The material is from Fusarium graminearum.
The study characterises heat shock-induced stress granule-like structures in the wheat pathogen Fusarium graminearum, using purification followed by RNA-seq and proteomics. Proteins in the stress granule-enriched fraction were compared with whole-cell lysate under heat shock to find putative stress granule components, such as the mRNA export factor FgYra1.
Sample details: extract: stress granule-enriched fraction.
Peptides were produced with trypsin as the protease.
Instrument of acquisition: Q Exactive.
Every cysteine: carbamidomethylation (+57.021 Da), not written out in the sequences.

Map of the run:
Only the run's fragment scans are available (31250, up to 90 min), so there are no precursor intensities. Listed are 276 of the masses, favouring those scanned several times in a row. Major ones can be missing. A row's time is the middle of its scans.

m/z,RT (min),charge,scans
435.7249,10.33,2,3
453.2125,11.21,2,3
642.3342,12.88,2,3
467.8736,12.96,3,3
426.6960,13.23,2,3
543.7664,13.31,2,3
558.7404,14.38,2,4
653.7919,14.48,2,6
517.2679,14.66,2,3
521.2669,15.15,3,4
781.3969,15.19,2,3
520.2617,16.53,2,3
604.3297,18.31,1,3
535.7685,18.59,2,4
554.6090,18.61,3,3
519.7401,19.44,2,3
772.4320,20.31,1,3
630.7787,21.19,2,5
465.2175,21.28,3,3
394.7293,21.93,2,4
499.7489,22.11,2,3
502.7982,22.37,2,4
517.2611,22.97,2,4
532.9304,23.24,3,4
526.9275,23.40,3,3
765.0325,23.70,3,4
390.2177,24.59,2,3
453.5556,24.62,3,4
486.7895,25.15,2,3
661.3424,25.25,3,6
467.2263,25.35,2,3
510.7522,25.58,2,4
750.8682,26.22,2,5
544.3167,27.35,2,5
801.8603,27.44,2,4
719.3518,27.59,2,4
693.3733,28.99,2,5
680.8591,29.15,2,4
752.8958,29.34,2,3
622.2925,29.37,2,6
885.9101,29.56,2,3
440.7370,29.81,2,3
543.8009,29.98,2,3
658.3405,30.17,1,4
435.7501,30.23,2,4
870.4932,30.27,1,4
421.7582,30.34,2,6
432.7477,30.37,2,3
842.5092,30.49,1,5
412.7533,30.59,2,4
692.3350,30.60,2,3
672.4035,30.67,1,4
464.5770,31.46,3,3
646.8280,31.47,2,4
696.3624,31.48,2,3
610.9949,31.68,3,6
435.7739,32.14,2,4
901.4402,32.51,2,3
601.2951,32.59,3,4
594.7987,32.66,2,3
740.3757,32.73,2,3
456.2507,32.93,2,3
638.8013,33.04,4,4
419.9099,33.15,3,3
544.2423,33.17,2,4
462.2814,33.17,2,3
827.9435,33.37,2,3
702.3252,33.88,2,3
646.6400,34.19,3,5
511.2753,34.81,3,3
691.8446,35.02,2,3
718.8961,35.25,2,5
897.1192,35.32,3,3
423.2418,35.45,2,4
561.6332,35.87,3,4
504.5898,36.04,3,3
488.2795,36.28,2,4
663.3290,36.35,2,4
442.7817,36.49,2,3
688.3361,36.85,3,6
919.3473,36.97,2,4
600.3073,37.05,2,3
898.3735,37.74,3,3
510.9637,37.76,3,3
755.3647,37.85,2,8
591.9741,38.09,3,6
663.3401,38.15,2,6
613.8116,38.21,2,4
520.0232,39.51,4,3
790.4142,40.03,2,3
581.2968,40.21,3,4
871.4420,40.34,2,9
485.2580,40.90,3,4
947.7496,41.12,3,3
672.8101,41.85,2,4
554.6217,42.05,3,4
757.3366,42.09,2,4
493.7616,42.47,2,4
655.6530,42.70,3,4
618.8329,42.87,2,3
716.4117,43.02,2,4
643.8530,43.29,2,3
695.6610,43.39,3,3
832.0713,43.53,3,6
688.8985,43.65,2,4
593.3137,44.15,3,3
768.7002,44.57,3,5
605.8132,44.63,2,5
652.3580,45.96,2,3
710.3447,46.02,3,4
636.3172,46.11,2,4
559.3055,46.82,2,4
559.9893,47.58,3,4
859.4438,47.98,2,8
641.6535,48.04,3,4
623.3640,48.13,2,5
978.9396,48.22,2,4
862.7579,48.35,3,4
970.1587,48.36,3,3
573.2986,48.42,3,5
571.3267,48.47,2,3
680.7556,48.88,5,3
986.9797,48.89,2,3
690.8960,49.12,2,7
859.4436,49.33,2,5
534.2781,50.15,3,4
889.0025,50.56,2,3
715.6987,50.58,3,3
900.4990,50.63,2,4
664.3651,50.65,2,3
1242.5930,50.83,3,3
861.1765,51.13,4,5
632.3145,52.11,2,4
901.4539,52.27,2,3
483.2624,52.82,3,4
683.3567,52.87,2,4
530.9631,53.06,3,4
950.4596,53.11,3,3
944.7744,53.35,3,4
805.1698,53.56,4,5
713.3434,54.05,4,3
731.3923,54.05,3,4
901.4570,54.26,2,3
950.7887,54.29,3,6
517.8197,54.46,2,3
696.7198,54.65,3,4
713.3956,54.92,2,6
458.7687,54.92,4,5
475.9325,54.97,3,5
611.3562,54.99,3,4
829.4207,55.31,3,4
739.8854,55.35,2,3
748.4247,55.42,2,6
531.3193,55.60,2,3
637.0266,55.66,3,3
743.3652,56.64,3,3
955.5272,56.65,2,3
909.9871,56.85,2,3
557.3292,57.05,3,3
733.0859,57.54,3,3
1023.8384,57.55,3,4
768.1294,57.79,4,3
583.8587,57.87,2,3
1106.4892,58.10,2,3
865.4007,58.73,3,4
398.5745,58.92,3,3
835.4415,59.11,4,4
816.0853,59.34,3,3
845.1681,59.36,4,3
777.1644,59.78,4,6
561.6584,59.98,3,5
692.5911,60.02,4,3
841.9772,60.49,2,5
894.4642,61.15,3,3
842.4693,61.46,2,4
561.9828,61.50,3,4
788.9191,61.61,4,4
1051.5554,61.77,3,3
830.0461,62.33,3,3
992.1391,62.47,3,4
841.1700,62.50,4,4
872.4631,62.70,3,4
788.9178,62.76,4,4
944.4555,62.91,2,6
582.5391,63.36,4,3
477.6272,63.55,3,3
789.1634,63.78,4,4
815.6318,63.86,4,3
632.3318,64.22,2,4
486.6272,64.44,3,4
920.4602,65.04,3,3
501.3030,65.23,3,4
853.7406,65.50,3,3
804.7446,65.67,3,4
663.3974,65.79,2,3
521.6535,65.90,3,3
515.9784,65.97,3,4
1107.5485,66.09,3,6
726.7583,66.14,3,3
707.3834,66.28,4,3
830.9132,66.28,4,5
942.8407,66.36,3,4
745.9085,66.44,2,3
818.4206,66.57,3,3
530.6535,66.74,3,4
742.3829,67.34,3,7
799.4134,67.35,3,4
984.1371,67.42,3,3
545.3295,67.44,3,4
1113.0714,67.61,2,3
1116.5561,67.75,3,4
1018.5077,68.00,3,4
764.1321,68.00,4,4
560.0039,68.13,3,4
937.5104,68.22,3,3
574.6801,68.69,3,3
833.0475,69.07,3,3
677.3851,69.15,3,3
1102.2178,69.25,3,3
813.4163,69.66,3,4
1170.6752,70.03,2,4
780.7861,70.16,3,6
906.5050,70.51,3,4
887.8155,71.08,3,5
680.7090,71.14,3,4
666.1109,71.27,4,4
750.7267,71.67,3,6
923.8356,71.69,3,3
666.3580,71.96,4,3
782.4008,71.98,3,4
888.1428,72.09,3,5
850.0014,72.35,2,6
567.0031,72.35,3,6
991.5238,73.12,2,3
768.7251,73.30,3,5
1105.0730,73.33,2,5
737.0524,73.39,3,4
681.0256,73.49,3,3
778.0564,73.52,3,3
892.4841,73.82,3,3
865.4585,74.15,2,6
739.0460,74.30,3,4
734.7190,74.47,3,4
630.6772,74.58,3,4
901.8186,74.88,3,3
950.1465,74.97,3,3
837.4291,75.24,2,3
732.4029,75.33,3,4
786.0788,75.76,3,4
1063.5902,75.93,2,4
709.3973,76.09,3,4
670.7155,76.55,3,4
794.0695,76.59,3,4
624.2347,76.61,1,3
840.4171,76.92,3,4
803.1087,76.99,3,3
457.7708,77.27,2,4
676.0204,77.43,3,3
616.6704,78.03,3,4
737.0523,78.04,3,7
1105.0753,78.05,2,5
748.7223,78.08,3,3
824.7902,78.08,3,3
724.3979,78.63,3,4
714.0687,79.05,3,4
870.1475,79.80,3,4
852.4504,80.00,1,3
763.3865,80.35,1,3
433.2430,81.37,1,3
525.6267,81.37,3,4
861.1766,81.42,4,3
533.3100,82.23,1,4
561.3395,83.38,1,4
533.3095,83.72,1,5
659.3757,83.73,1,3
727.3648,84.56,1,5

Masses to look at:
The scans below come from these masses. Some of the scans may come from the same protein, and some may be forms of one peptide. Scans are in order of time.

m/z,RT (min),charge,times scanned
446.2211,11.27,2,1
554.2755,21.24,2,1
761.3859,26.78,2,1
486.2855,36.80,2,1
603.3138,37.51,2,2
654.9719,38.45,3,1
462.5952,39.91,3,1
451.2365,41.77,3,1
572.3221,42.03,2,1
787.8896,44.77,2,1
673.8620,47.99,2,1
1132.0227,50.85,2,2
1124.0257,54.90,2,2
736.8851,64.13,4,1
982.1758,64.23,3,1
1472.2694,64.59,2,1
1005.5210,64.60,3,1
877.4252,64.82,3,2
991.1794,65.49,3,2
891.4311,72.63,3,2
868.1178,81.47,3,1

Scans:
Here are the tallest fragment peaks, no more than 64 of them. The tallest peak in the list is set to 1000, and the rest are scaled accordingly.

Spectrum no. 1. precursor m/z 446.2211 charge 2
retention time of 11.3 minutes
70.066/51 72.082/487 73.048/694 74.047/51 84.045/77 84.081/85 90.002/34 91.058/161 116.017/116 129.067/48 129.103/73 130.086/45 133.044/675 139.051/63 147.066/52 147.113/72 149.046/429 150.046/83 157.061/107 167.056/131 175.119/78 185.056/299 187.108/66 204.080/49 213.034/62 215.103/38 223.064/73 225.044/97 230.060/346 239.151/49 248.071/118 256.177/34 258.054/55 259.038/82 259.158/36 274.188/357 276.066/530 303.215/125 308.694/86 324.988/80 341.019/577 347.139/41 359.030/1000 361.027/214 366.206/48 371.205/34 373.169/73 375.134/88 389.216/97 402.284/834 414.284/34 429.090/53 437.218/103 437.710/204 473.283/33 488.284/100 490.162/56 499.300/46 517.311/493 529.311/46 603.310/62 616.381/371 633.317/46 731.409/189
Peak annotations:
402.284	y3
133.044	a1
276.066	b2
517.311	y4
72.082	Imm-V
616.381	y5
437.710	prec-NH3^2
731.409	y6
303.215	y2
248.071	a2
437.218	prec-H2O^2
375.134	b3
308.694	y5^2
84.081	Imm-K-NH3
373.169	b6^2
129.103	y1-H2O
147.113	y1
187.108	int(DV-CO)
490.162	b4
258.054	b2-H2O
366.206	y6^2
499.300	y4-H2O
130.086	y1-NH3
347.139	a3
215.103	int(DV)
259.158	y4^2
256.177	int(VR)
371.205	int(DVR)
Peptide: CDVDVRK
Probability: 0.99
Close rivals: none in contention
From: Uncharacterized protein (FUG_LOCUS421443, A0A2H3HM62, Gibberella zeae)

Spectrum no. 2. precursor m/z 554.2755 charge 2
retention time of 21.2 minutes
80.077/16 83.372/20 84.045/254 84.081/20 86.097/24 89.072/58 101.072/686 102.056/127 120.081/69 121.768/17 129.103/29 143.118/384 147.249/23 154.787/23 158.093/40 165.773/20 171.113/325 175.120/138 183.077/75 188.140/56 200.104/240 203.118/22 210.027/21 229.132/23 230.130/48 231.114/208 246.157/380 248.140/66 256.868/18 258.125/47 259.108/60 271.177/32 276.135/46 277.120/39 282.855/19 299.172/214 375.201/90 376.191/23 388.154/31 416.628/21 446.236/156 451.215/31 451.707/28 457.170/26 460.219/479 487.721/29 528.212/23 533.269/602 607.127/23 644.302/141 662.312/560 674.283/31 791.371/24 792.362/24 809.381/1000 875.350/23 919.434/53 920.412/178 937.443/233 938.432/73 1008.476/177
Peak annotations:
809.381	y7
101.072	Imm-Q
533.269	y5
662.312	b6
460.219	y8-H2O^2
143.118	a2
246.157	y2
171.113	b2
84.045	Imm-E-H2O
200.104	int(AQ)
937.443	y8
299.172	b3
920.412	y8-NH3
1008.476	y9
446.236	b4
644.302	b6-H2O
175.120	y1
102.056	Imm-E
375.201	y3
120.081	Imm-F
248.140	int(QF-CO)
259.108	int(FE-H2O)
919.434	y8-H2O
276.135	int(QF)
158.093	y1-NH3
277.120	int(FE)
271.177	a3
792.362	y7-NH3
791.371	y7-H2O
229.132	y2-NH3
Peptide: VAQFESAEAR
Probability: 0.99
Close rivals: none in contention
From: Cytochrome b561 domain-containing protein (FUG_LOCUS35118, A0A4E9D2Q4, Gibberella zeae)

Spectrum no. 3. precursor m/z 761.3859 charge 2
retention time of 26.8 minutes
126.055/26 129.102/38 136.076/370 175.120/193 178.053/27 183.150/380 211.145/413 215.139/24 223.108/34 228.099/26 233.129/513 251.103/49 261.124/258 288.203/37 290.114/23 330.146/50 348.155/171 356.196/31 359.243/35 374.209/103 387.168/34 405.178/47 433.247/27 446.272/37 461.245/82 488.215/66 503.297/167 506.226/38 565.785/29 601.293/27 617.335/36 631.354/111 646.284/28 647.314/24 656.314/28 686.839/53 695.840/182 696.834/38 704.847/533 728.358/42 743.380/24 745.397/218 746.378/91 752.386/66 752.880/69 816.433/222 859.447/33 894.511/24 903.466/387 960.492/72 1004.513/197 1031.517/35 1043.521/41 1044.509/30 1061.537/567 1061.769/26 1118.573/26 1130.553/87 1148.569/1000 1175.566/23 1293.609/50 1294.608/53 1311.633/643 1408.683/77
Peak annotations:
1148.569	y12
1311.633	y13
1061.537	y11
704.847	y14^2
233.129	int(PY-CO)
211.145	b2
903.466	y9
183.150	a2
136.076	Imm-Y
261.124	int(PY)
816.433	y8
745.397	y7
1004.513	y10
175.120	y1
695.840	y14-H2O^2
348.155	int(PYS)
503.297	y5
631.354	y6
374.209	b3
1130.553	y12-H2O
461.245	b4
1408.683	y14
752.880	prec-NH3^2
752.386	prec-H2O^2
1294.608	y13-NH3
330.146	int(PYS-H2O)
251.103	int(YS)
405.178	int(PYSG)
1043.521	y11-H2O
506.226	int(PYSGT)
446.272	y4
288.203	y2
359.243	y3
223.108	int(YS-CO)
356.196	b3-H2O
1044.509	y11-NH3
565.785	y12-H2O^2
656.314	y13^2
433.247	a4
647.314	y13-H2O^2
Peptide: LPYSGTSANQGSAIR
Probability: 0.99
Close rivals: none in contention
From: Cytochrome b561 domain-containing protein (FUG_LOCUS35118, A0A4E9D2Q4, Gibberella zeae)

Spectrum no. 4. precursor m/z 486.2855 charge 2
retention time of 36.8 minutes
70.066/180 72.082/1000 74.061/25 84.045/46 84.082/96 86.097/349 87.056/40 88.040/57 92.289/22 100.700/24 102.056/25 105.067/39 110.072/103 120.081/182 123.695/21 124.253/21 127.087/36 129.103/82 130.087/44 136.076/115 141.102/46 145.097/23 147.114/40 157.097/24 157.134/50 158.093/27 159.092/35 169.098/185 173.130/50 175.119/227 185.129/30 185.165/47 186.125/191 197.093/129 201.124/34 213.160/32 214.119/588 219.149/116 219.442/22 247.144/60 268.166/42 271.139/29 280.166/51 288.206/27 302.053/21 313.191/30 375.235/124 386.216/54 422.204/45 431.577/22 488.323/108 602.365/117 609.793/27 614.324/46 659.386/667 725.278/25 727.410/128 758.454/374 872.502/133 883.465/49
Peak annotations:
72.082	Imm-V
659.386	y6
214.119	b2
758.454	y7
86.097	Imm-L/I
175.119	y1
186.125	a2
872.502	y8
197.093	b2-NH3
375.235	y3
602.365	y5
488.323	y4
129.103	int(VG-CO)
173.130	int(LS-CO)
87.056	Imm-N
201.124	int(LS)
313.191	b3
271.139	int(NVG)
288.206	y2
158.093	y1-NH3
157.097	int(VG)
Peptide: VNVGNLSLR
Probability: 0.99
Close rivals: none in contention
From: Cytochrome b561 domain-containing protein (FUG_LOCUS35118, A0A4E9D2Q4, Gibberella zeae)

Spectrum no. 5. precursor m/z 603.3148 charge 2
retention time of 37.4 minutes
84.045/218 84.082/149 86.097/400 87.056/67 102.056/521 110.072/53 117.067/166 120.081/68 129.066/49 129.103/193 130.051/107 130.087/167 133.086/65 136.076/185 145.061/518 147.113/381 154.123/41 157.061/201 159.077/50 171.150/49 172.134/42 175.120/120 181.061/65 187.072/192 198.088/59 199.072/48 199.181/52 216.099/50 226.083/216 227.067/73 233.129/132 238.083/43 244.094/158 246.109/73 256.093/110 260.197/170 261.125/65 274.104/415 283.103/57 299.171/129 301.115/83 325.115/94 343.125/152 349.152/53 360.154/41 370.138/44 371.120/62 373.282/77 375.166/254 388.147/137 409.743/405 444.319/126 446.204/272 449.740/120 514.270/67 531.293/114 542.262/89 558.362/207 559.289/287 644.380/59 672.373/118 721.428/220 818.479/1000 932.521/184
Peak annotations:
818.479	y7
102.056	Imm-E
145.061	b2
274.104	b3
409.743	y7^2
86.097	Imm-L/I
147.113	y1
559.289	int(PYNAL)
446.204	int(PYNA)
375.166	int(NPY)
721.428	y6
84.045	Imm-E-H2O
226.083	int(EN-H2O)
558.362	y5
129.103	y1-H2O
187.072	int(GE)
136.076	Imm-Y
932.521	y8
260.197	y2
130.087	y1-NH3
117.067	a2
244.094	int(EN)
84.082	Imm-K-NH3
388.147	b4
233.129	int(PY-CO)
299.171	int(NAL)
444.319	y4
672.373	int(PYNALI)
256.093	b3-H2O
301.115	int(GEN)
373.282	y3
246.109	a3
87.056	Imm-N
261.125	int(PY)
371.120	b4-NH3
283.103	int(GEN-H2O)
349.152	int(YNA)
159.077	int(GE-CO)
216.099	int(EN-CO)
370.138	b4-H2O
360.154	a4
Peptide: SGENPYNALIK
Probability: 0.90
Close rivals: none in contention
From: Cytochrome b561 domain-containing protein (FUG_LOCUS35118, A0A4E9D2Q4, Gibberella zeae)

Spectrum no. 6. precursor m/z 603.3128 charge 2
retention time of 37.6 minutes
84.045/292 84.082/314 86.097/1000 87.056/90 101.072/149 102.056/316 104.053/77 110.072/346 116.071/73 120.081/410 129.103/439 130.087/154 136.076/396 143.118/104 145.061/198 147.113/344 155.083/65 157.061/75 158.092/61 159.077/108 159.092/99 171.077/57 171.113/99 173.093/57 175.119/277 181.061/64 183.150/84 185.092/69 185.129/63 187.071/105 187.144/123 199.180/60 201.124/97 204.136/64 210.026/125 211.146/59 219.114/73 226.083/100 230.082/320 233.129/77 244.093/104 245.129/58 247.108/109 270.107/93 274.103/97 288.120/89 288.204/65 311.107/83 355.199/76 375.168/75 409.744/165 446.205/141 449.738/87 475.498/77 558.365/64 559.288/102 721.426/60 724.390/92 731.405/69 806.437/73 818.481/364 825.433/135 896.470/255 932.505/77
Same precursor as scan 5 and at about the same time. Shared peaks include scan 5's b2, b3, y1, y5, y6, y7 and y7^2.
Peak annotations:
86.097	Imm-L/I
129.103	y1-H2O
136.076	Imm-Y
818.481	y7
147.113	y1
102.056	Imm-E
84.082	Imm-K-NH3
84.045	Imm-E-H2O
145.061	b2
409.744	y7^2
130.087	y1-NH3
446.205	int(PYNA)
559.288	int(PYNAL)
274.103	b3
87.056	Imm-N
375.168	int(NPY)
558.365	y5
721.426	y6
Peptide: SGENPYNALIK
Probability: 0.99
Close rivals: none in contention
From: Cytochrome b561 domain-containing protein (FUG_LOCUS35118, A0A4E9D2Q4, Gibberella zeae)

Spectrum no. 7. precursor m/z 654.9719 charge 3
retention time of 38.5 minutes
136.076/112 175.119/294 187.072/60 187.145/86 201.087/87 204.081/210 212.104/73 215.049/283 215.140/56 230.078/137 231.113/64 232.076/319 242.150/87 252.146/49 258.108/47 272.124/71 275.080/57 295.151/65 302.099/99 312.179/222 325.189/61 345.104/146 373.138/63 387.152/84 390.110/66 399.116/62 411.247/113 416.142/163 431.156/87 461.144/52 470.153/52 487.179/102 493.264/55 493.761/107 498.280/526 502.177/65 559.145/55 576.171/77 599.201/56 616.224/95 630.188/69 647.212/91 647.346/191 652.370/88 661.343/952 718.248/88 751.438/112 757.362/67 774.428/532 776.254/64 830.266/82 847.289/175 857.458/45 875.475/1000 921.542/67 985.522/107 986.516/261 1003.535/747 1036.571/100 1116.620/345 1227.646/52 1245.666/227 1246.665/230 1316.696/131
Peak annotations:
875.475	y7
661.343	y5
1003.535	y8
774.428	y6
498.280	y4
1116.620	y9
232.076	b2
175.119	y1
986.516	y8-NH3
1246.665	y10 13C
1245.666	y10
312.179	y2
204.081	a2
847.289	b8
416.142	int(NDDA)
345.104	int(NDD)
230.078	int(ND)
1316.696	y11
411.247	y3
136.076	Imm-Y
493.761	y8-NH3^2
985.522	y8-H2O
302.099	int(DDA)
647.212	b6
718.248	b7
242.150	int(IQ)
201.087	int(AE)
187.145	int(TL-CO)
387.152	int(DAAE)
830.266	b8-NH3
576.171	b5
272.124	int(AAE)
630.188	b6-NH3
390.110	int(CND)
295.151	y2-NH3
373.138	int(DDAA)
187.072	int(DA)
275.080	int(CN)
215.140	int(TL)
493.264	y8-H2O^2
559.145	b5-NH3
461.144	b4
1227.646	y10-H2O
258.108	int(DAA)
857.458	y7-H2O
Peptide: ACNDDAAEIQTLYSVHR
Probability: 0.99
Close rivals: none in contention
From: Cytochrome b561 domain-containing protein (FUG_LOCUS35118, A0A4E9D2Q4, Gibberella zeae)

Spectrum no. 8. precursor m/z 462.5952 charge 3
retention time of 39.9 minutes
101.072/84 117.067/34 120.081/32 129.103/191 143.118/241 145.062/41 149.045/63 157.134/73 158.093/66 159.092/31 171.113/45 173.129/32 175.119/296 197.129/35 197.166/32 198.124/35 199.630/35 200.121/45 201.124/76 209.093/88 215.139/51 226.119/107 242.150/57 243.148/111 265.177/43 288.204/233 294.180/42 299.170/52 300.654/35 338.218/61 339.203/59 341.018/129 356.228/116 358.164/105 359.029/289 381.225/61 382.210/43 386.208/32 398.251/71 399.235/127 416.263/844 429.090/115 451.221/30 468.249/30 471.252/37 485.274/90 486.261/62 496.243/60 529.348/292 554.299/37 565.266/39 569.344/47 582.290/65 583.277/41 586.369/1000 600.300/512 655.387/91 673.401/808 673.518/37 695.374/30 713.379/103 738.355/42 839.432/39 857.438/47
Peak annotations:
586.369	y5
416.263	y3
673.401	y6
600.300	b5
175.119	y1
529.348	y4
143.118	int(GI-CO)
288.204	y2
399.235	y3-NH3
356.228	b3
243.148	b2
226.119	b2-NH3
358.164	int(LED)
713.379	b6
655.387	y6-H2O
485.274	b4
101.072	Imm-Q
201.124	int(LS)
398.251	y3-H2O
158.093	y1-NH3
582.290	b5-H2O
486.261	int(KLED)
338.218	b3-H2O
339.203	b3-NH3
242.150	int(IQ)
299.170	int(GIQ)
569.344	y5-NH3
857.438	b8
171.113	int(GI)
200.121	y3-NH3^2
265.177	y4^2
145.062	int(SG)
583.277	b5-NH3
839.432	b8-H2O
300.654	b5^2
117.067	int(SG-CO)
173.129	int(LS-CO)
386.208	int(SGIQ)
468.249	b4-NH3
695.374	b6-H2O
Peptide: NKLEDLSGIQLR
Probability: 0.99
Close rivals: none in contention
From: Cytochrome b561 domain-containing protein (FUG_LOCUS35118, A0A4E9D2Q4, Gibberella zeae)

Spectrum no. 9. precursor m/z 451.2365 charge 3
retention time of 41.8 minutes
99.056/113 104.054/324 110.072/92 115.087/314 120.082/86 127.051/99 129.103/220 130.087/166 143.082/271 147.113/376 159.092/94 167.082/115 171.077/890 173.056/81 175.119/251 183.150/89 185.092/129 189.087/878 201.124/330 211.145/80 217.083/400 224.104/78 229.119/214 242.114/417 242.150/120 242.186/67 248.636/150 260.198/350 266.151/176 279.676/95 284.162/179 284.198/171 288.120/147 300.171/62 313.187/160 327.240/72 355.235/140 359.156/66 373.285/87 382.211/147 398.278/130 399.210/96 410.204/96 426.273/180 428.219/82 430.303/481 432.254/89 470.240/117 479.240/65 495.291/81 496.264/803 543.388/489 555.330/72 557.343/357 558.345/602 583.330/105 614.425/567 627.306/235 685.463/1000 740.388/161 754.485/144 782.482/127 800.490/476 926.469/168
Peak annotations:
496.264	y4
104.054	Imm-M
115.087	a2
143.082	b2
175.119	y1
627.306	y5
284.162	int(PSV)
266.151	int(PSV-H2O)
926.469	y7
740.388	y6
248.636	y4^2
470.240	int(PSVW)
583.330	int(PSVWL)
399.210	y3
159.092	Imm-W
110.072	Imm-H
479.240	y4-NH3
Peptide: AAPSVWLMPSHR
Probability: 0.99
Close rivals: none in contention
From: Cytochrome b561 domain-containing protein (FUG_LOCUS35118, A0A4E9D2Q4, Gibberella zeae)

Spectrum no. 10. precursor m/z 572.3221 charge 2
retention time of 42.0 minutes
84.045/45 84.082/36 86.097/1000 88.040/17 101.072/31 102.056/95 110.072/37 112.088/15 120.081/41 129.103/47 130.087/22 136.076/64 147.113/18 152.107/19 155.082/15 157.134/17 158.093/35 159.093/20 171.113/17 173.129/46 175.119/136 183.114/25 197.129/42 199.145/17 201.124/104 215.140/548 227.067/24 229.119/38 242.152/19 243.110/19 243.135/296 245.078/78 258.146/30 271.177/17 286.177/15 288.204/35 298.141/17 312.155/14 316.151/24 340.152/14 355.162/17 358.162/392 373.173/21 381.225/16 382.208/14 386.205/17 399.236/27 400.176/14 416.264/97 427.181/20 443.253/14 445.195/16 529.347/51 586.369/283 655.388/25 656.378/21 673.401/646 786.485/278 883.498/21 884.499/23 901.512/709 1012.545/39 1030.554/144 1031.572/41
Against scan 8, the neutral mass is about 242.13 Da lighter. The peaks in common include that scan's y1, y2, y3, y4, y5 and y6. Shifted by that mass: that scan's b4 to 243.135 (b2 here), b5 to 358.162 (b3 here).
Peak annotations:
86.097	Imm-L/I
901.512	y8
673.401	y6
215.140	a2
358.162	b3
243.135	b2
586.369	y5
786.485	y7
1030.554	y9
175.119	y1
201.124	int(LS)
416.264	y3
102.056	Imm-E
245.078	int(ED)
529.347	y4
173.129	int(LS-CO)
84.045	Imm-E-H2O
1012.545	y9-H2O
229.119	int(DL)
158.093	y1-NH3
288.204	y2
101.072	Imm-Q
258.146	int(LSG)
399.236	y3-NH3
183.114	int(LS-H2O)
655.388	y6-H2O
316.151	int(DLS)
227.067	int(ED-H2O)
884.499	y8-H2O 13C
883.498	y8-H2O
656.378	y6-NH3
373.173	int(DLSG)
242.152	int(IQ)
88.040	Imm-D
386.205	int(SGIQ)
298.141	int(DLS-H2O)
171.113	int(GI)
271.177	y2-NH3
445.195	int(EDLS)
112.088	Imm-R-NH3
340.152	b3-H2O
Peptide: LEDLSGIQLR
Probability: 0.99
Close rivals: none in contention
From: Cytochrome b561 domain-containing protein (FUG_LOCUS35118, A0A4E9D2Q4, Gibberella zeae)

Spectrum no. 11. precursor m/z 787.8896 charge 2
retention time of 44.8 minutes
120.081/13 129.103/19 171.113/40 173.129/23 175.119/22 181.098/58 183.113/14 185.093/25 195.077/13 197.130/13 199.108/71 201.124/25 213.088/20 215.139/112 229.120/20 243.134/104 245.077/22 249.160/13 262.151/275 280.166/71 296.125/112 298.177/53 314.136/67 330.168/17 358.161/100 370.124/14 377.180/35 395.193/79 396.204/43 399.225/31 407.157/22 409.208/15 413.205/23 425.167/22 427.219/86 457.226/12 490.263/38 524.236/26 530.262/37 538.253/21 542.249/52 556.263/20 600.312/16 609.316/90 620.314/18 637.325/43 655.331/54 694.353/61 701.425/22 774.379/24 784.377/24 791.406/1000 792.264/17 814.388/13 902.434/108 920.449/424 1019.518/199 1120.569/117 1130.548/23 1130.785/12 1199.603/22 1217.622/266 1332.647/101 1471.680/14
Peak annotations:
791.406	y7
920.449	y8
262.151	y2
1217.622	y11
1019.518	y9
1120.569	y10
296.125	int(DPT-H2O)
215.139	a2
902.434	y8-H2O
243.134	b2
1332.647	y12
358.161	b3
609.316	y11^2
427.219	int(PTVE)
280.166	int(PTV-H2O)
199.108	int(PT)
314.136	int(DPT)
694.353	y6
181.098	int(PT-H2O)
655.331	b6
298.177	int(PTV)
396.204	y7^2
171.113	int(PT-CO)
490.263	y4
530.262	int(PGFLD)
377.180	y3
185.093	int(DP-CO)
201.124	int(TV)
784.377	b7
774.379	y7-NH3
173.129	int(TV-CO)
413.205	int(DPTV)
175.119	y1
245.077	int(ED)
1199.603	y11-H2O
538.253	b5-H2O
229.120	int(VE)
213.088	int(DP)
556.263	b5
330.168	a3
600.312	y11-H2O^2
183.113	int(TV-H2O)
120.081	Imm-F
Peptide: LEDPTVEPGFLDSR
Probability: 0.99
Close rivals: none in contention
From: Cytochrome b561 domain-containing protein (FUG_LOCUS35118, A0A4E9D2Q4, Gibberella zeae)

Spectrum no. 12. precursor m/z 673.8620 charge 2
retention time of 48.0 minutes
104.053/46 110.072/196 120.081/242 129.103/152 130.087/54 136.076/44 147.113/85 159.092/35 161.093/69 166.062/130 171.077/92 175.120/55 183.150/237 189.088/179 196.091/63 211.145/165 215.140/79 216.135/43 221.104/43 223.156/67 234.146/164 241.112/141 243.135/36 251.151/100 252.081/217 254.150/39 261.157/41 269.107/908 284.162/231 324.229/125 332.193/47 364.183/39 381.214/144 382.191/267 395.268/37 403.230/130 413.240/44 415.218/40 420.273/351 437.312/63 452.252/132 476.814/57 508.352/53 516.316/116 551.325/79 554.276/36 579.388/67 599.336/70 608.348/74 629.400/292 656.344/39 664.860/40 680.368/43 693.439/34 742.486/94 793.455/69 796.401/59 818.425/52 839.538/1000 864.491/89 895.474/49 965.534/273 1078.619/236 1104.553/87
Peak annotations:
269.107	b2
965.534	y9
382.191	b3
120.081	Imm-F
1078.619	y10
110.072	Imm-H
234.146	y2
129.103	y1-H2O
381.214	y3
241.112	a2
452.252	y4
251.151	int(HL)
864.491	y8
147.113	y1
551.325	y5
215.140	int(LT)
608.348	y11^2
599.336	y11-H2O^2
793.455	y7
223.156	int(HL-CO)
796.401	b7
130.087	y1-NH3
895.474	b8
104.053	Imm-M
413.240	int(ALEV)
680.368	y6
216.135	y2-H2O
415.218	int(TALE)
664.860	prec-H2O^2
364.183	b3-H2O
554.276	b5
243.135	int(LE)
Peptide: MHLTALEVAFSK
Probability: 0.99
Close rivals: none in contention
From: Cytochrome b561 domain-containing protein (FUG_LOCUS35118, A0A4E9D2Q4, Gibberella zeae)

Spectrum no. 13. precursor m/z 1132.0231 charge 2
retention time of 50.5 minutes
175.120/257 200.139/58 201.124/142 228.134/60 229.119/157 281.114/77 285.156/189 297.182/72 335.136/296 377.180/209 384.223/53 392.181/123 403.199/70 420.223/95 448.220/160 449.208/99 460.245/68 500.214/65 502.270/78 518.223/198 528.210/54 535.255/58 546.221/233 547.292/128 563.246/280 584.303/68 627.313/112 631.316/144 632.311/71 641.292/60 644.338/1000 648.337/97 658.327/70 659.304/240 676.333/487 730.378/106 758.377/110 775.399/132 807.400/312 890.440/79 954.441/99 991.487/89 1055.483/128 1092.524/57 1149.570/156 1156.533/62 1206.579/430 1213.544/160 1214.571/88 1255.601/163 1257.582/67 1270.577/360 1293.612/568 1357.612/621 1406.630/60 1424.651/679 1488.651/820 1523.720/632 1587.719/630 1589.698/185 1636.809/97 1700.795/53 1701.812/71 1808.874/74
Peak annotations:
644.338	y6
1488.651	y14
1424.651	y14-CH4SO
1523.720	y15-CH4SO
1587.719	y15
1357.612	y13
1293.612	y13-CH4SO
676.333	b6
1206.579	y12-CH4SO
1270.577	y12
807.400	y7
335.136	int(YGN)
563.246	b5
175.120	y1
659.304	b6-NH3
546.221	b5-NH3
377.180	y3
285.156	int(GNI)
448.220	int(LYGN)
1213.544	y11
229.119	b2
201.124	a2
775.399	b7
547.292	y5
1055.483	y9
392.181	b3
627.313	y6-NH3
758.377	b7-NH3
954.441	y8
449.208	b4
648.337	a6
1636.809	y16-CH4SO
991.487	y9-CH4SO
890.440	y8-CH4SO
1701.812	y16 13C
658.327	b6-H2O
1156.533	y10
228.134	int(NI)
535.255	a5
200.139	int(NI-CO)
384.223	int(GNIV)
1700.795	y16
Peptide: DLYGNIVMSGGTTM(ox)YPGLSDR
Probability: 0.99
Close rivals: none in contention
From: Uncharacterized protein (FUG_LOCUS421443, A0A2H3HM62, Gibberella zeae)

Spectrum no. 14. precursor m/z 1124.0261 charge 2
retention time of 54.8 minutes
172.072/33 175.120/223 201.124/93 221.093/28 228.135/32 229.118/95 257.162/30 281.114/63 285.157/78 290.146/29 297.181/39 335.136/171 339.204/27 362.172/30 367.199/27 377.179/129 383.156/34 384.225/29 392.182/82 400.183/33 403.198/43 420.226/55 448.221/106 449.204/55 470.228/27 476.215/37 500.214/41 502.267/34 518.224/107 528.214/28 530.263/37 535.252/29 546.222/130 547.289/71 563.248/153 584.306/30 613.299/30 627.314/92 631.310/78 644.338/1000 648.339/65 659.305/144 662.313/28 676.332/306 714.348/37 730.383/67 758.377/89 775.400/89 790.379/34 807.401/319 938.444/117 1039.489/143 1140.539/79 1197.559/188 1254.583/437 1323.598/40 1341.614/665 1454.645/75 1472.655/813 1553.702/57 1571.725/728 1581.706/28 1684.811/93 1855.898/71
Relative to scan 13, this peptide measures about 15.99 Da lighter. Recurring here: that scan's b5, b6, b7, y1, y3, y5, y6 and y7. Shifted by that mass: scan 13's y8 to 938.444, y9 to 1039.489, y10 to 1140.539, y11 to 1197.559, y12 to 1254.583.
Peak annotations:
644.338	y6
1472.655	y14
1571.725	y15
1341.614	y13
1254.583	y12
807.401	y7
676.332	b6
175.120	y1
1197.559	y11
335.136	int(YGN)
563.248	b5
659.305	b6-NH3
1039.489	y9
546.222	b5-NH3
377.179	y3
938.444	y8
448.221	int(LYGN)
229.118	b2
201.124	a2
1684.811	y16
627.314	y6-NH3
758.377	b7-NH3
775.400	b7
392.182	b3
1140.539	y10
285.157	int(GNI)
1454.645	y14-H2O
547.289	y5
648.339	a6
1553.702	y15-H2O
449.204	b4
1323.598	y13-H2O
530.263	y5-NH3
790.379	y7-NH3
172.072	int(GN)
228.135	int(NI)
290.146	y2
535.252	a5
384.225	int(GNIV)
221.093	int(YG)
470.228	int(PGLSD)
Peptide: DLYGNIVMSGGTTMYPGLSDR
Probability: 0.99
Close rivals: none in contention
From: Uncharacterized protein (FUG_LOCUS421443, A0A2H3HM62, Gibberella zeae)

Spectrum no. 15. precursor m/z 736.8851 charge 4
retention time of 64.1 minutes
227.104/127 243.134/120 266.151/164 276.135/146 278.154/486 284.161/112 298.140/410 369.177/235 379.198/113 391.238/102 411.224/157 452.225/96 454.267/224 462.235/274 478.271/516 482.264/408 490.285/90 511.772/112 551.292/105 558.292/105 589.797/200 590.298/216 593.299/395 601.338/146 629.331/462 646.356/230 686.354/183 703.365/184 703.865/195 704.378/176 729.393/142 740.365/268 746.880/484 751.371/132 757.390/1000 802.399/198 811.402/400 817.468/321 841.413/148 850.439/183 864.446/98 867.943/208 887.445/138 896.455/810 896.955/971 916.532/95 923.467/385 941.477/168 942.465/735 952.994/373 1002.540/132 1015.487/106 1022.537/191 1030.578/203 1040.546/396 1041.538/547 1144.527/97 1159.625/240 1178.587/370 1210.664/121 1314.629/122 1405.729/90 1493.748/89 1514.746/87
Peak annotations:
757.390	b7
896.955	y17^2 13C
896.455	y17^2
942.465	y8
1041.538	y9
478.271	y4
278.154	y2
746.880	y14^2
629.331	b6
298.140	b3
482.264	b5
811.402	y15^2
1040.546	b10
593.299	y5
923.467	b9-H2O
952.994	y18^2
1178.587	y10
740.365	y6
369.177	b4
454.267	a5
590.298	y10^2 13C
867.943	y16^2
589.797	y10^2
802.399	y15-H2O^2
703.865	y13^2 13C
1022.537	b10-H2O
703.365	y13^2
686.354	int(PEALFQ)
941.477	b9
266.151	int(PSV-H2O)
411.224	int(PEAL)
841.413	y7
601.338	a6
276.135	int(FQ)
729.393	a7
887.445	y17-H2O^2
1002.540	y19^2
227.104	int(PE)
1210.664	b12
243.134	int(LE)
284.161	int(PSV)
558.292	int(PEALF)
391.238	y3
1405.729	y13
Peptide: APEALFQPSVLGLESGGIHVTTFN(deam)SIMK
Probability: 0.98
Close rivals: none in contention
From: Uncharacterized protein (FUG_LOCUS421443, A0A2H3HM62, Gibberella zeae)

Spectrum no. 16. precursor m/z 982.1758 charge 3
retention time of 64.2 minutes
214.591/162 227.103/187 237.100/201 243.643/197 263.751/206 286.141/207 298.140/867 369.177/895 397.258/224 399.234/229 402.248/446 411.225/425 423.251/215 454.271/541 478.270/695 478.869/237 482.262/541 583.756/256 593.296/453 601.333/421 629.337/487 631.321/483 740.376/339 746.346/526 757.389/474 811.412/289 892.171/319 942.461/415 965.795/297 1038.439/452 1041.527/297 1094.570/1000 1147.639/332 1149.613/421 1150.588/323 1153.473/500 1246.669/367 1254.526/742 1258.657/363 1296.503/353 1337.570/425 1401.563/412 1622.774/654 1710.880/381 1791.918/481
Same neutral mass as scan 15, at another charge and at about the same time. Recurring here: that scan's b4, b5, b6, b7, y4, y5, y8 and y9.
Peak annotations:
1094.570	y21^2
369.177	b4
298.140	b3
478.270	y4
482.262	b5
629.337	b6
757.389	b7
593.296	y5
411.225	int(PEAL)
601.333	a6
942.461	y8
1041.527	y9
227.103	int(PE)
Peptide: APEALFQPSVLGLESGGIHVTTFN(deam)SIMK
Probability: 0.90
Close rivals: none in contention
From: Uncharacterized protein (FUG_LOCUS421443, A0A2H3HM62, Gibberella zeae)

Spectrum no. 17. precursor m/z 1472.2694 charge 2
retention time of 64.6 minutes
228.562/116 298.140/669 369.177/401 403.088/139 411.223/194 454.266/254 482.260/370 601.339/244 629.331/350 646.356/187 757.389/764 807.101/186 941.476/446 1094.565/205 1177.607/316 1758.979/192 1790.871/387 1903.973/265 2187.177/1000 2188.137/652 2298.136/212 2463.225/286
Compared with scan 16, this peptide measures about 0.98 Da lighter. The peaks in common include scan 16's b3, b4, b5, b6 and b7.
Peak annotations:
757.389	b7
298.140	b3
2188.137	b22-NH3
941.476	b9
369.177	b4
482.260	b5
629.331	b6
1177.607	y10
1903.973	b19
454.266	a5
601.339	a6
1094.565	b22-NH3^2
411.223	int(PEAL)
Peptide: APEALFQPSVLGLESGGIHVTTFNSIMK
Probability: 0.90
Close rivals: none in contention
From: Uncharacterized protein (FUG_LOCUS421443, A0A2H3HM62, Gibberella zeae)

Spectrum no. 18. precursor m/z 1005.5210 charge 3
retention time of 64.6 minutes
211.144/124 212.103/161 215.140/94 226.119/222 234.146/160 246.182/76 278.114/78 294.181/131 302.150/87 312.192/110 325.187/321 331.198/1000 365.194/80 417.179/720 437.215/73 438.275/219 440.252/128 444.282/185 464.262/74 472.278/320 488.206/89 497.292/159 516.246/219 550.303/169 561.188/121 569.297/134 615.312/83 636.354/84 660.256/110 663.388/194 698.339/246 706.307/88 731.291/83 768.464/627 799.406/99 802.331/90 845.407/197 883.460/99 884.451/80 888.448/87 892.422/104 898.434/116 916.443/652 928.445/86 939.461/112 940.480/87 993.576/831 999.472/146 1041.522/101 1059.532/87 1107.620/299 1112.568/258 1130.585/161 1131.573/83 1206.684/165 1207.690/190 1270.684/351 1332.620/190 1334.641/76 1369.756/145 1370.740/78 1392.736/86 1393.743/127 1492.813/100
Peak annotations:
331.198	y3
993.576	y9
417.179	int(PFGD)
768.464	y7
1270.684	y11
325.187	int(PNL)
1107.620	y10
1112.568	b10-H2O
698.339	int(PLTQEE)
226.119	int(PQ)
438.275	int(PNLL)
516.246	int(PFGDV)
663.388	int(PQPNLL)
444.282	y4
550.303	int(PQPNL)
1130.585	b10
212.103	int(NP)
234.146	y2
497.292	y9^2
1369.756	y12
569.297	int(PLTQE)
294.181	b3-H2O
440.252	y8-NH3^2
211.144	int(IP)
312.192	b3
1041.522	b9-H2O
215.140	b2
302.150	int(PFG)
1059.532	b9
615.312	int(PFGDVV)
278.114	int(YN)
437.215	int(NPQP)
Peptide: TIPLTQEEFAPFGDVVYNPQPNLLPSK
Probability: 0.90
Close rivals: none in contention
From: Cytochrome b561 domain-containing protein (FUG_LOCUS35118, A0A4E9D2Q4, Gibberella zeae)

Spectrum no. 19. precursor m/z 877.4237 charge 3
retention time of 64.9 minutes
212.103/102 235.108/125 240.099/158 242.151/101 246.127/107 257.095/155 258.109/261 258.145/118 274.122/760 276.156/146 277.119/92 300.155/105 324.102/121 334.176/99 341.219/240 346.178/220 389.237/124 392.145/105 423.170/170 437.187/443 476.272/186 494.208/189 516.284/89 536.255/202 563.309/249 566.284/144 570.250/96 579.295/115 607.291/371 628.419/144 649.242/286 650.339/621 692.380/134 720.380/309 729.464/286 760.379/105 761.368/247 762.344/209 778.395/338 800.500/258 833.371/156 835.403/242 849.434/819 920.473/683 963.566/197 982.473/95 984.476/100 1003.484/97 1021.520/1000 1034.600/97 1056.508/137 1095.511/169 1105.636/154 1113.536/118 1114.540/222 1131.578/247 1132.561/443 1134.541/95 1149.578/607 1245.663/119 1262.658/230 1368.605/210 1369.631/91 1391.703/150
Peak annotations:
1021.520	y10
849.434	y8
274.122	b2
920.473	y9
650.339	y6
1149.578	y11
1132.561	y11-NH3
437.187	b3
607.291	b5
778.395	y7
720.380	b6
258.109	int(EQ)
563.309	y5
1131.578	y11-H2O
761.368	y7-NH3
835.403	b7
1262.658	y12
1368.605	b11
536.255	b4
494.208	int(CYVA)
476.272	y4
423.170	int(CYV)
240.099	int(EQ-H2O)
1391.703	y13
276.156	y2
566.284	y11-H2O^2
692.380	a6
389.237	y3
324.102	int(CY)
258.145	y2-H2O
579.295	a5
246.127	a2
300.155	int(ALD)
392.145	int(DFE)
760.379	y14^2
242.151	int(IQ)
334.176	int(YVA)
1003.484	y18-H2O^2
982.473	b8
277.119	int(FE)
Peptide: LCYVALDFEQEIQTAAQSSSLEK
Probability: 0.99
Close rivals: none in contention
From: Uncharacterized protein (FUG_LOCUS421443, A0A2H3HM62, Gibberella zeae)

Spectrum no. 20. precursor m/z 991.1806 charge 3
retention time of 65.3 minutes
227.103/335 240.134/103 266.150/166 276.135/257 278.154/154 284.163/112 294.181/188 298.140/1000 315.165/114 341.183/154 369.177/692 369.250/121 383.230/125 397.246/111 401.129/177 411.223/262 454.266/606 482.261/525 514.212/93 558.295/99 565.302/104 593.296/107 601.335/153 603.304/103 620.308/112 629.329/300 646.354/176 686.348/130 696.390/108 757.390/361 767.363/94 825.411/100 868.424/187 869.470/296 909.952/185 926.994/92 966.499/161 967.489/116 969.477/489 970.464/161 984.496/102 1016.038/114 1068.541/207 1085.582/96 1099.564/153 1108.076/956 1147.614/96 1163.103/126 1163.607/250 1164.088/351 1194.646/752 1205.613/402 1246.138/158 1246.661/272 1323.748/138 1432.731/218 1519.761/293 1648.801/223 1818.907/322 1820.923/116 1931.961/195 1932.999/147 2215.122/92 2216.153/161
Compared with scan 17, the neutral mass is about 28.00 Da heavier. Recurring here: scan 17's b3, b4, b5, b6 and b7.
Peak annotations:
298.140	b3
1108.076	y21^2
369.177	b4
454.266	a5
482.261	b5
969.477	y8
757.390	b7
227.103	int(PE)
1818.907	y17
629.329	b6
1519.761	y14
411.223	int(PEAL)
276.135	int(FQ)
1163.607	y22-H2O^2 13C
1648.801	y15
1432.731	y13
1068.541	y9
868.424	y7
909.952	y17^2
266.150	int(PSV-H2O)
966.499	y18^2
278.154	y2
341.183	a4
1099.564	y21-NH3^2
601.335	a6
686.348	int(PEALFQ)
1163.103	y22-H2O^2
315.165	int(SGGI)
1016.038	y19^2
284.163	int(PSV)
620.308	y5
397.246	int(PSVL)
603.304	y10^2
558.295	int(PEALF)
Peptide: APEALFQPSVLGLESGGIHVTTFNS(fo)IMK
Probability: 0.85
Close rivals: none in contention
From: Uncharacterized protein (FUG_LOCUS421443, A0A2H3HM62, Gibberella zeae)

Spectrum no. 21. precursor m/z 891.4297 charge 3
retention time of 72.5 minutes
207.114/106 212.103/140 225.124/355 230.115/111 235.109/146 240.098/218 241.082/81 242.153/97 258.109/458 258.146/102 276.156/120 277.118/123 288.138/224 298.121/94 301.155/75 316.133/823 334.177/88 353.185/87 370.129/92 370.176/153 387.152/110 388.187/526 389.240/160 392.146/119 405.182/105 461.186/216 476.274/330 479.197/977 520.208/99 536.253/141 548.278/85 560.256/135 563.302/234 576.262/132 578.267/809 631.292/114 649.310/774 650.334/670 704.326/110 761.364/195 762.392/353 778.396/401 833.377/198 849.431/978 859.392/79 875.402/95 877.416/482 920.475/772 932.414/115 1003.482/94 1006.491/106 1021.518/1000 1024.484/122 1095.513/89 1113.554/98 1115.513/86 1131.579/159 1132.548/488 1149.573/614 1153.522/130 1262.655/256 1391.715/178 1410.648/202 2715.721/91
Relative to scan 19, this peptide measures about 42.02 Da heavier. Shared peaks include scan 19's y6, y7, y8, y9, y10, y11, y12 and y13. Shifted by that mass: scan 19's b2 to 316.133, b3 to 479.197, b4 to 578.267, b5 to 649.310, b6 to 762.392.
Peak annotations:
1021.518	y10
849.431	y8
479.197	b3
316.133	b2
578.267	b4
649.310	b5
920.475	y9
650.334	y6
1149.573	y11
1132.548	y11-NH3
877.416	b7
258.109	int(EQ)
778.396	y7
762.392	b6
476.274	y4
1262.655	y12
563.302	y5
288.138	a2
240.098	int(EQ-H2O)
461.186	b3-H2O
1410.648	b11
761.364	y7-NH3
1391.715	y13
389.240	y3
1131.579	y11-H2O
212.103	int(QT-H2O)
560.256	b4-H2O
1153.522	b9
277.118	int(FE)
1024.484	b8
276.156	y2
392.146	int(DFE)
631.292	b5-H2O
230.115	int(QT)
387.152	int(EQE)
258.146	y2-H2O
520.208	int(DFEQ)
242.153	int(IQ)
1003.482	y18-H2O^2
298.121	b2-H2O
334.177	int(YVA)
859.392	b7-H2O
Peptide: (ac)-LCYVALDFEQEIQTAAQSSSLEK
Probability: 0.85
Close rivals: none in contention
From: Uncharacterized protein (FUG_LOCUS421443, A0A2H3HM62, Gibberella zeae)

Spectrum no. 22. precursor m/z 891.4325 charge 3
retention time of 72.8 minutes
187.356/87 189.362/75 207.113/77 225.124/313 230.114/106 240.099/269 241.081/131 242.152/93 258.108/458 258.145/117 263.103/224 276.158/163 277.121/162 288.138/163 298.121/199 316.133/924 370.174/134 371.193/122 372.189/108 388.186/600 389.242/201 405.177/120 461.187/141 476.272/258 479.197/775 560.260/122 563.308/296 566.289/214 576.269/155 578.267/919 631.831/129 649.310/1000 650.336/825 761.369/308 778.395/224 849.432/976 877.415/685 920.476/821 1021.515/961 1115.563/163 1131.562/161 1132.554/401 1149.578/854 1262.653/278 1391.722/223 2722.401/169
Same precursor as scan 21 and at about the same time. Recurring here: scan 21's y6, y7, y8, y9, y10, y11, y12 and y13.
Peak annotations:
649.310	b5
849.432	y8
1021.515	y10
316.133	b2
578.267	b4
1149.578	y11
650.336	y6
920.476	y9
479.197	b3
877.415	b7
258.108	int(EQ)
1132.554	y11-NH3
761.369	y7-NH3
563.308	y5
1262.653	y12
240.099	int(EQ-H2O)
476.272	y4
263.103	int(DF)
778.395	y7
1391.722	y13
566.289	y11-H2O^2
389.242	y3
298.121	b2-H2O
276.158	y2
288.138	a2
277.121	int(FE)
1131.562	y11-H2O
461.187	b3-H2O
631.831	y12^2
371.193	int(QEI)
560.260	b4-H2O
405.177	int(FEQ)
258.145	y2-H2O
372.189	int(QTAA)
230.114	int(QT)
242.152	int(IQ)
Peptide: (ac)-LCYVALDFEQEIQTAAQSSSLEK
Probability: 0.90
Close rivals: none in contention
From: Uncharacterized protein (FUG_LOCUS421443, A0A2H3HM62, Gibberella zeae)

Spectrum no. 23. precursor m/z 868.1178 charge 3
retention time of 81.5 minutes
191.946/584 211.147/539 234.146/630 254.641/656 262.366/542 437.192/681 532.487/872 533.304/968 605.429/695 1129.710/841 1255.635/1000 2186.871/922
Peak annotations:
1255.635	y10
533.304	y4
234.146	y2
Peptide: YSVWIGGSILASLSTFQQMWISK
Probability: 0.60
Close rivals: none in contention
From: Uncharacterized protein (FUG_LOCUS421443, A0A2H3HM62, Gibberella zeae), if the peptide is right

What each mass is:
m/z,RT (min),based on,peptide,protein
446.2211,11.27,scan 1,CDVDVRK,Uncharacterized protein (A0A2H3HM62)
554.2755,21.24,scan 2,VAQFESAEAR,Cytochrome b561 domain-containing protein (A0A4E9D2Q4)
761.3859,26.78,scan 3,LPYSGTSANQGSAIR,Cytochrome b561 domain-containing protein (A0A4E9D2Q4)
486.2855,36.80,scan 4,VNVGNLSLR,Cytochrome b561 domain-containing protein (A0A4E9D2Q4)
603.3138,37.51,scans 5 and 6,SGENPYNALIK,Cytochrome b561 domain-containing protein (A0A4E9D2Q4)
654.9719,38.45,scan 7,ACNDDAAEIQTLYSVHR,Cytochrome b561 domain-containing protein (A0A4E9D2Q4)
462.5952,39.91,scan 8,NKLEDLSGIQLR,Cytochrome b561 domain-containing protein (A0A4E9D2Q4)
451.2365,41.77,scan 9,AAPSVWLMPSHR,Cytochrome b561 domain-containing protein (A0A4E9D2Q4)
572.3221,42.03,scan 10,LEDLSGIQLR,Cytochrome b561 domain-containing protein (A0A4E9D2Q4)
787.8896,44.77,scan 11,LEDPTVEPGFLDSR,Cytochrome b561 domain-containing protein (A0A4E9D2Q4)
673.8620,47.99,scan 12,MHLTALEVAFSK,Cytochrome b561 domain-containing protein (A0A4E9D2Q4)
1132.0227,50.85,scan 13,DLYGNIVMSGGTTM(ox)YPGLSDR,Uncharacterized protein (A0A2H3HM62)
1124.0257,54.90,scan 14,DLYGNIVMSGGTTMYPGLSDR,Uncharacterized protein (A0A2H3HM62)
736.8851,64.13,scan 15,APEALFQPSVLGLESGGIHVTTFN(deam)SIMK,Uncharacterized protein (A0A2H3HM62)
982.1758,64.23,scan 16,APEALFQPSVLGLESGGIHVTTFN(deam)SIMK,Uncharacterized protein (A0A2H3HM62)
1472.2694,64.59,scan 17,APEALFQPSVLGLESGGIHVTTFNSIMK,Uncharacterized protein (A0A2H3HM62)
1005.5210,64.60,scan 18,TIPLTQEEFAPFGDVVYNPQPNLLPSK,Cytochrome b561 domain-containing protein (A0A4E9D2Q4)
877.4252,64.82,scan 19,LCYVALDFEQEIQTAAQSSSLEK,Uncharacterized protein (A0A2H3HM62)
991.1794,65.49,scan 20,APEALFQPSVLGLESGGIHVTTFNS(fo)IMK,Uncharacterized protein (A0A2H3HM62)
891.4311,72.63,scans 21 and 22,(ac)-LCYVALDFEQEIQTAAQSSSLEK,Uncharacterized protein (A0A2H3HM62)
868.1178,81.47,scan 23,YSVWIGGSILASLSTFQQMWISK (uncertain),"Uncharacterized protein (A0A2H3HM62), if the peptide is right"

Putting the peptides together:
- Scans 1, 13, 14, 15, 16, 17, 19, 20, 21 and 22: 4 peptides of Uncharacterized protein (FUG_LOCUS421443, A0A2H3HM62, Gibberella zeae). These scans cover residues 216-238 and 257-312 of its 375 residues. Scan 23 may belong here too.
- Scans 2, 3, 4, 5, 6, 7, 8, 9, 10, 11, 12 and 18: 11 peptides of Cytochrome b561 domain-containing protein (FUG_LOCUS35118, A0A4E9D2Q4, Gibberella zeae). These scans cover residues 485-493, 496-522, 530-544, 736-785, 813-826 and 853-876 of its 1057 residues.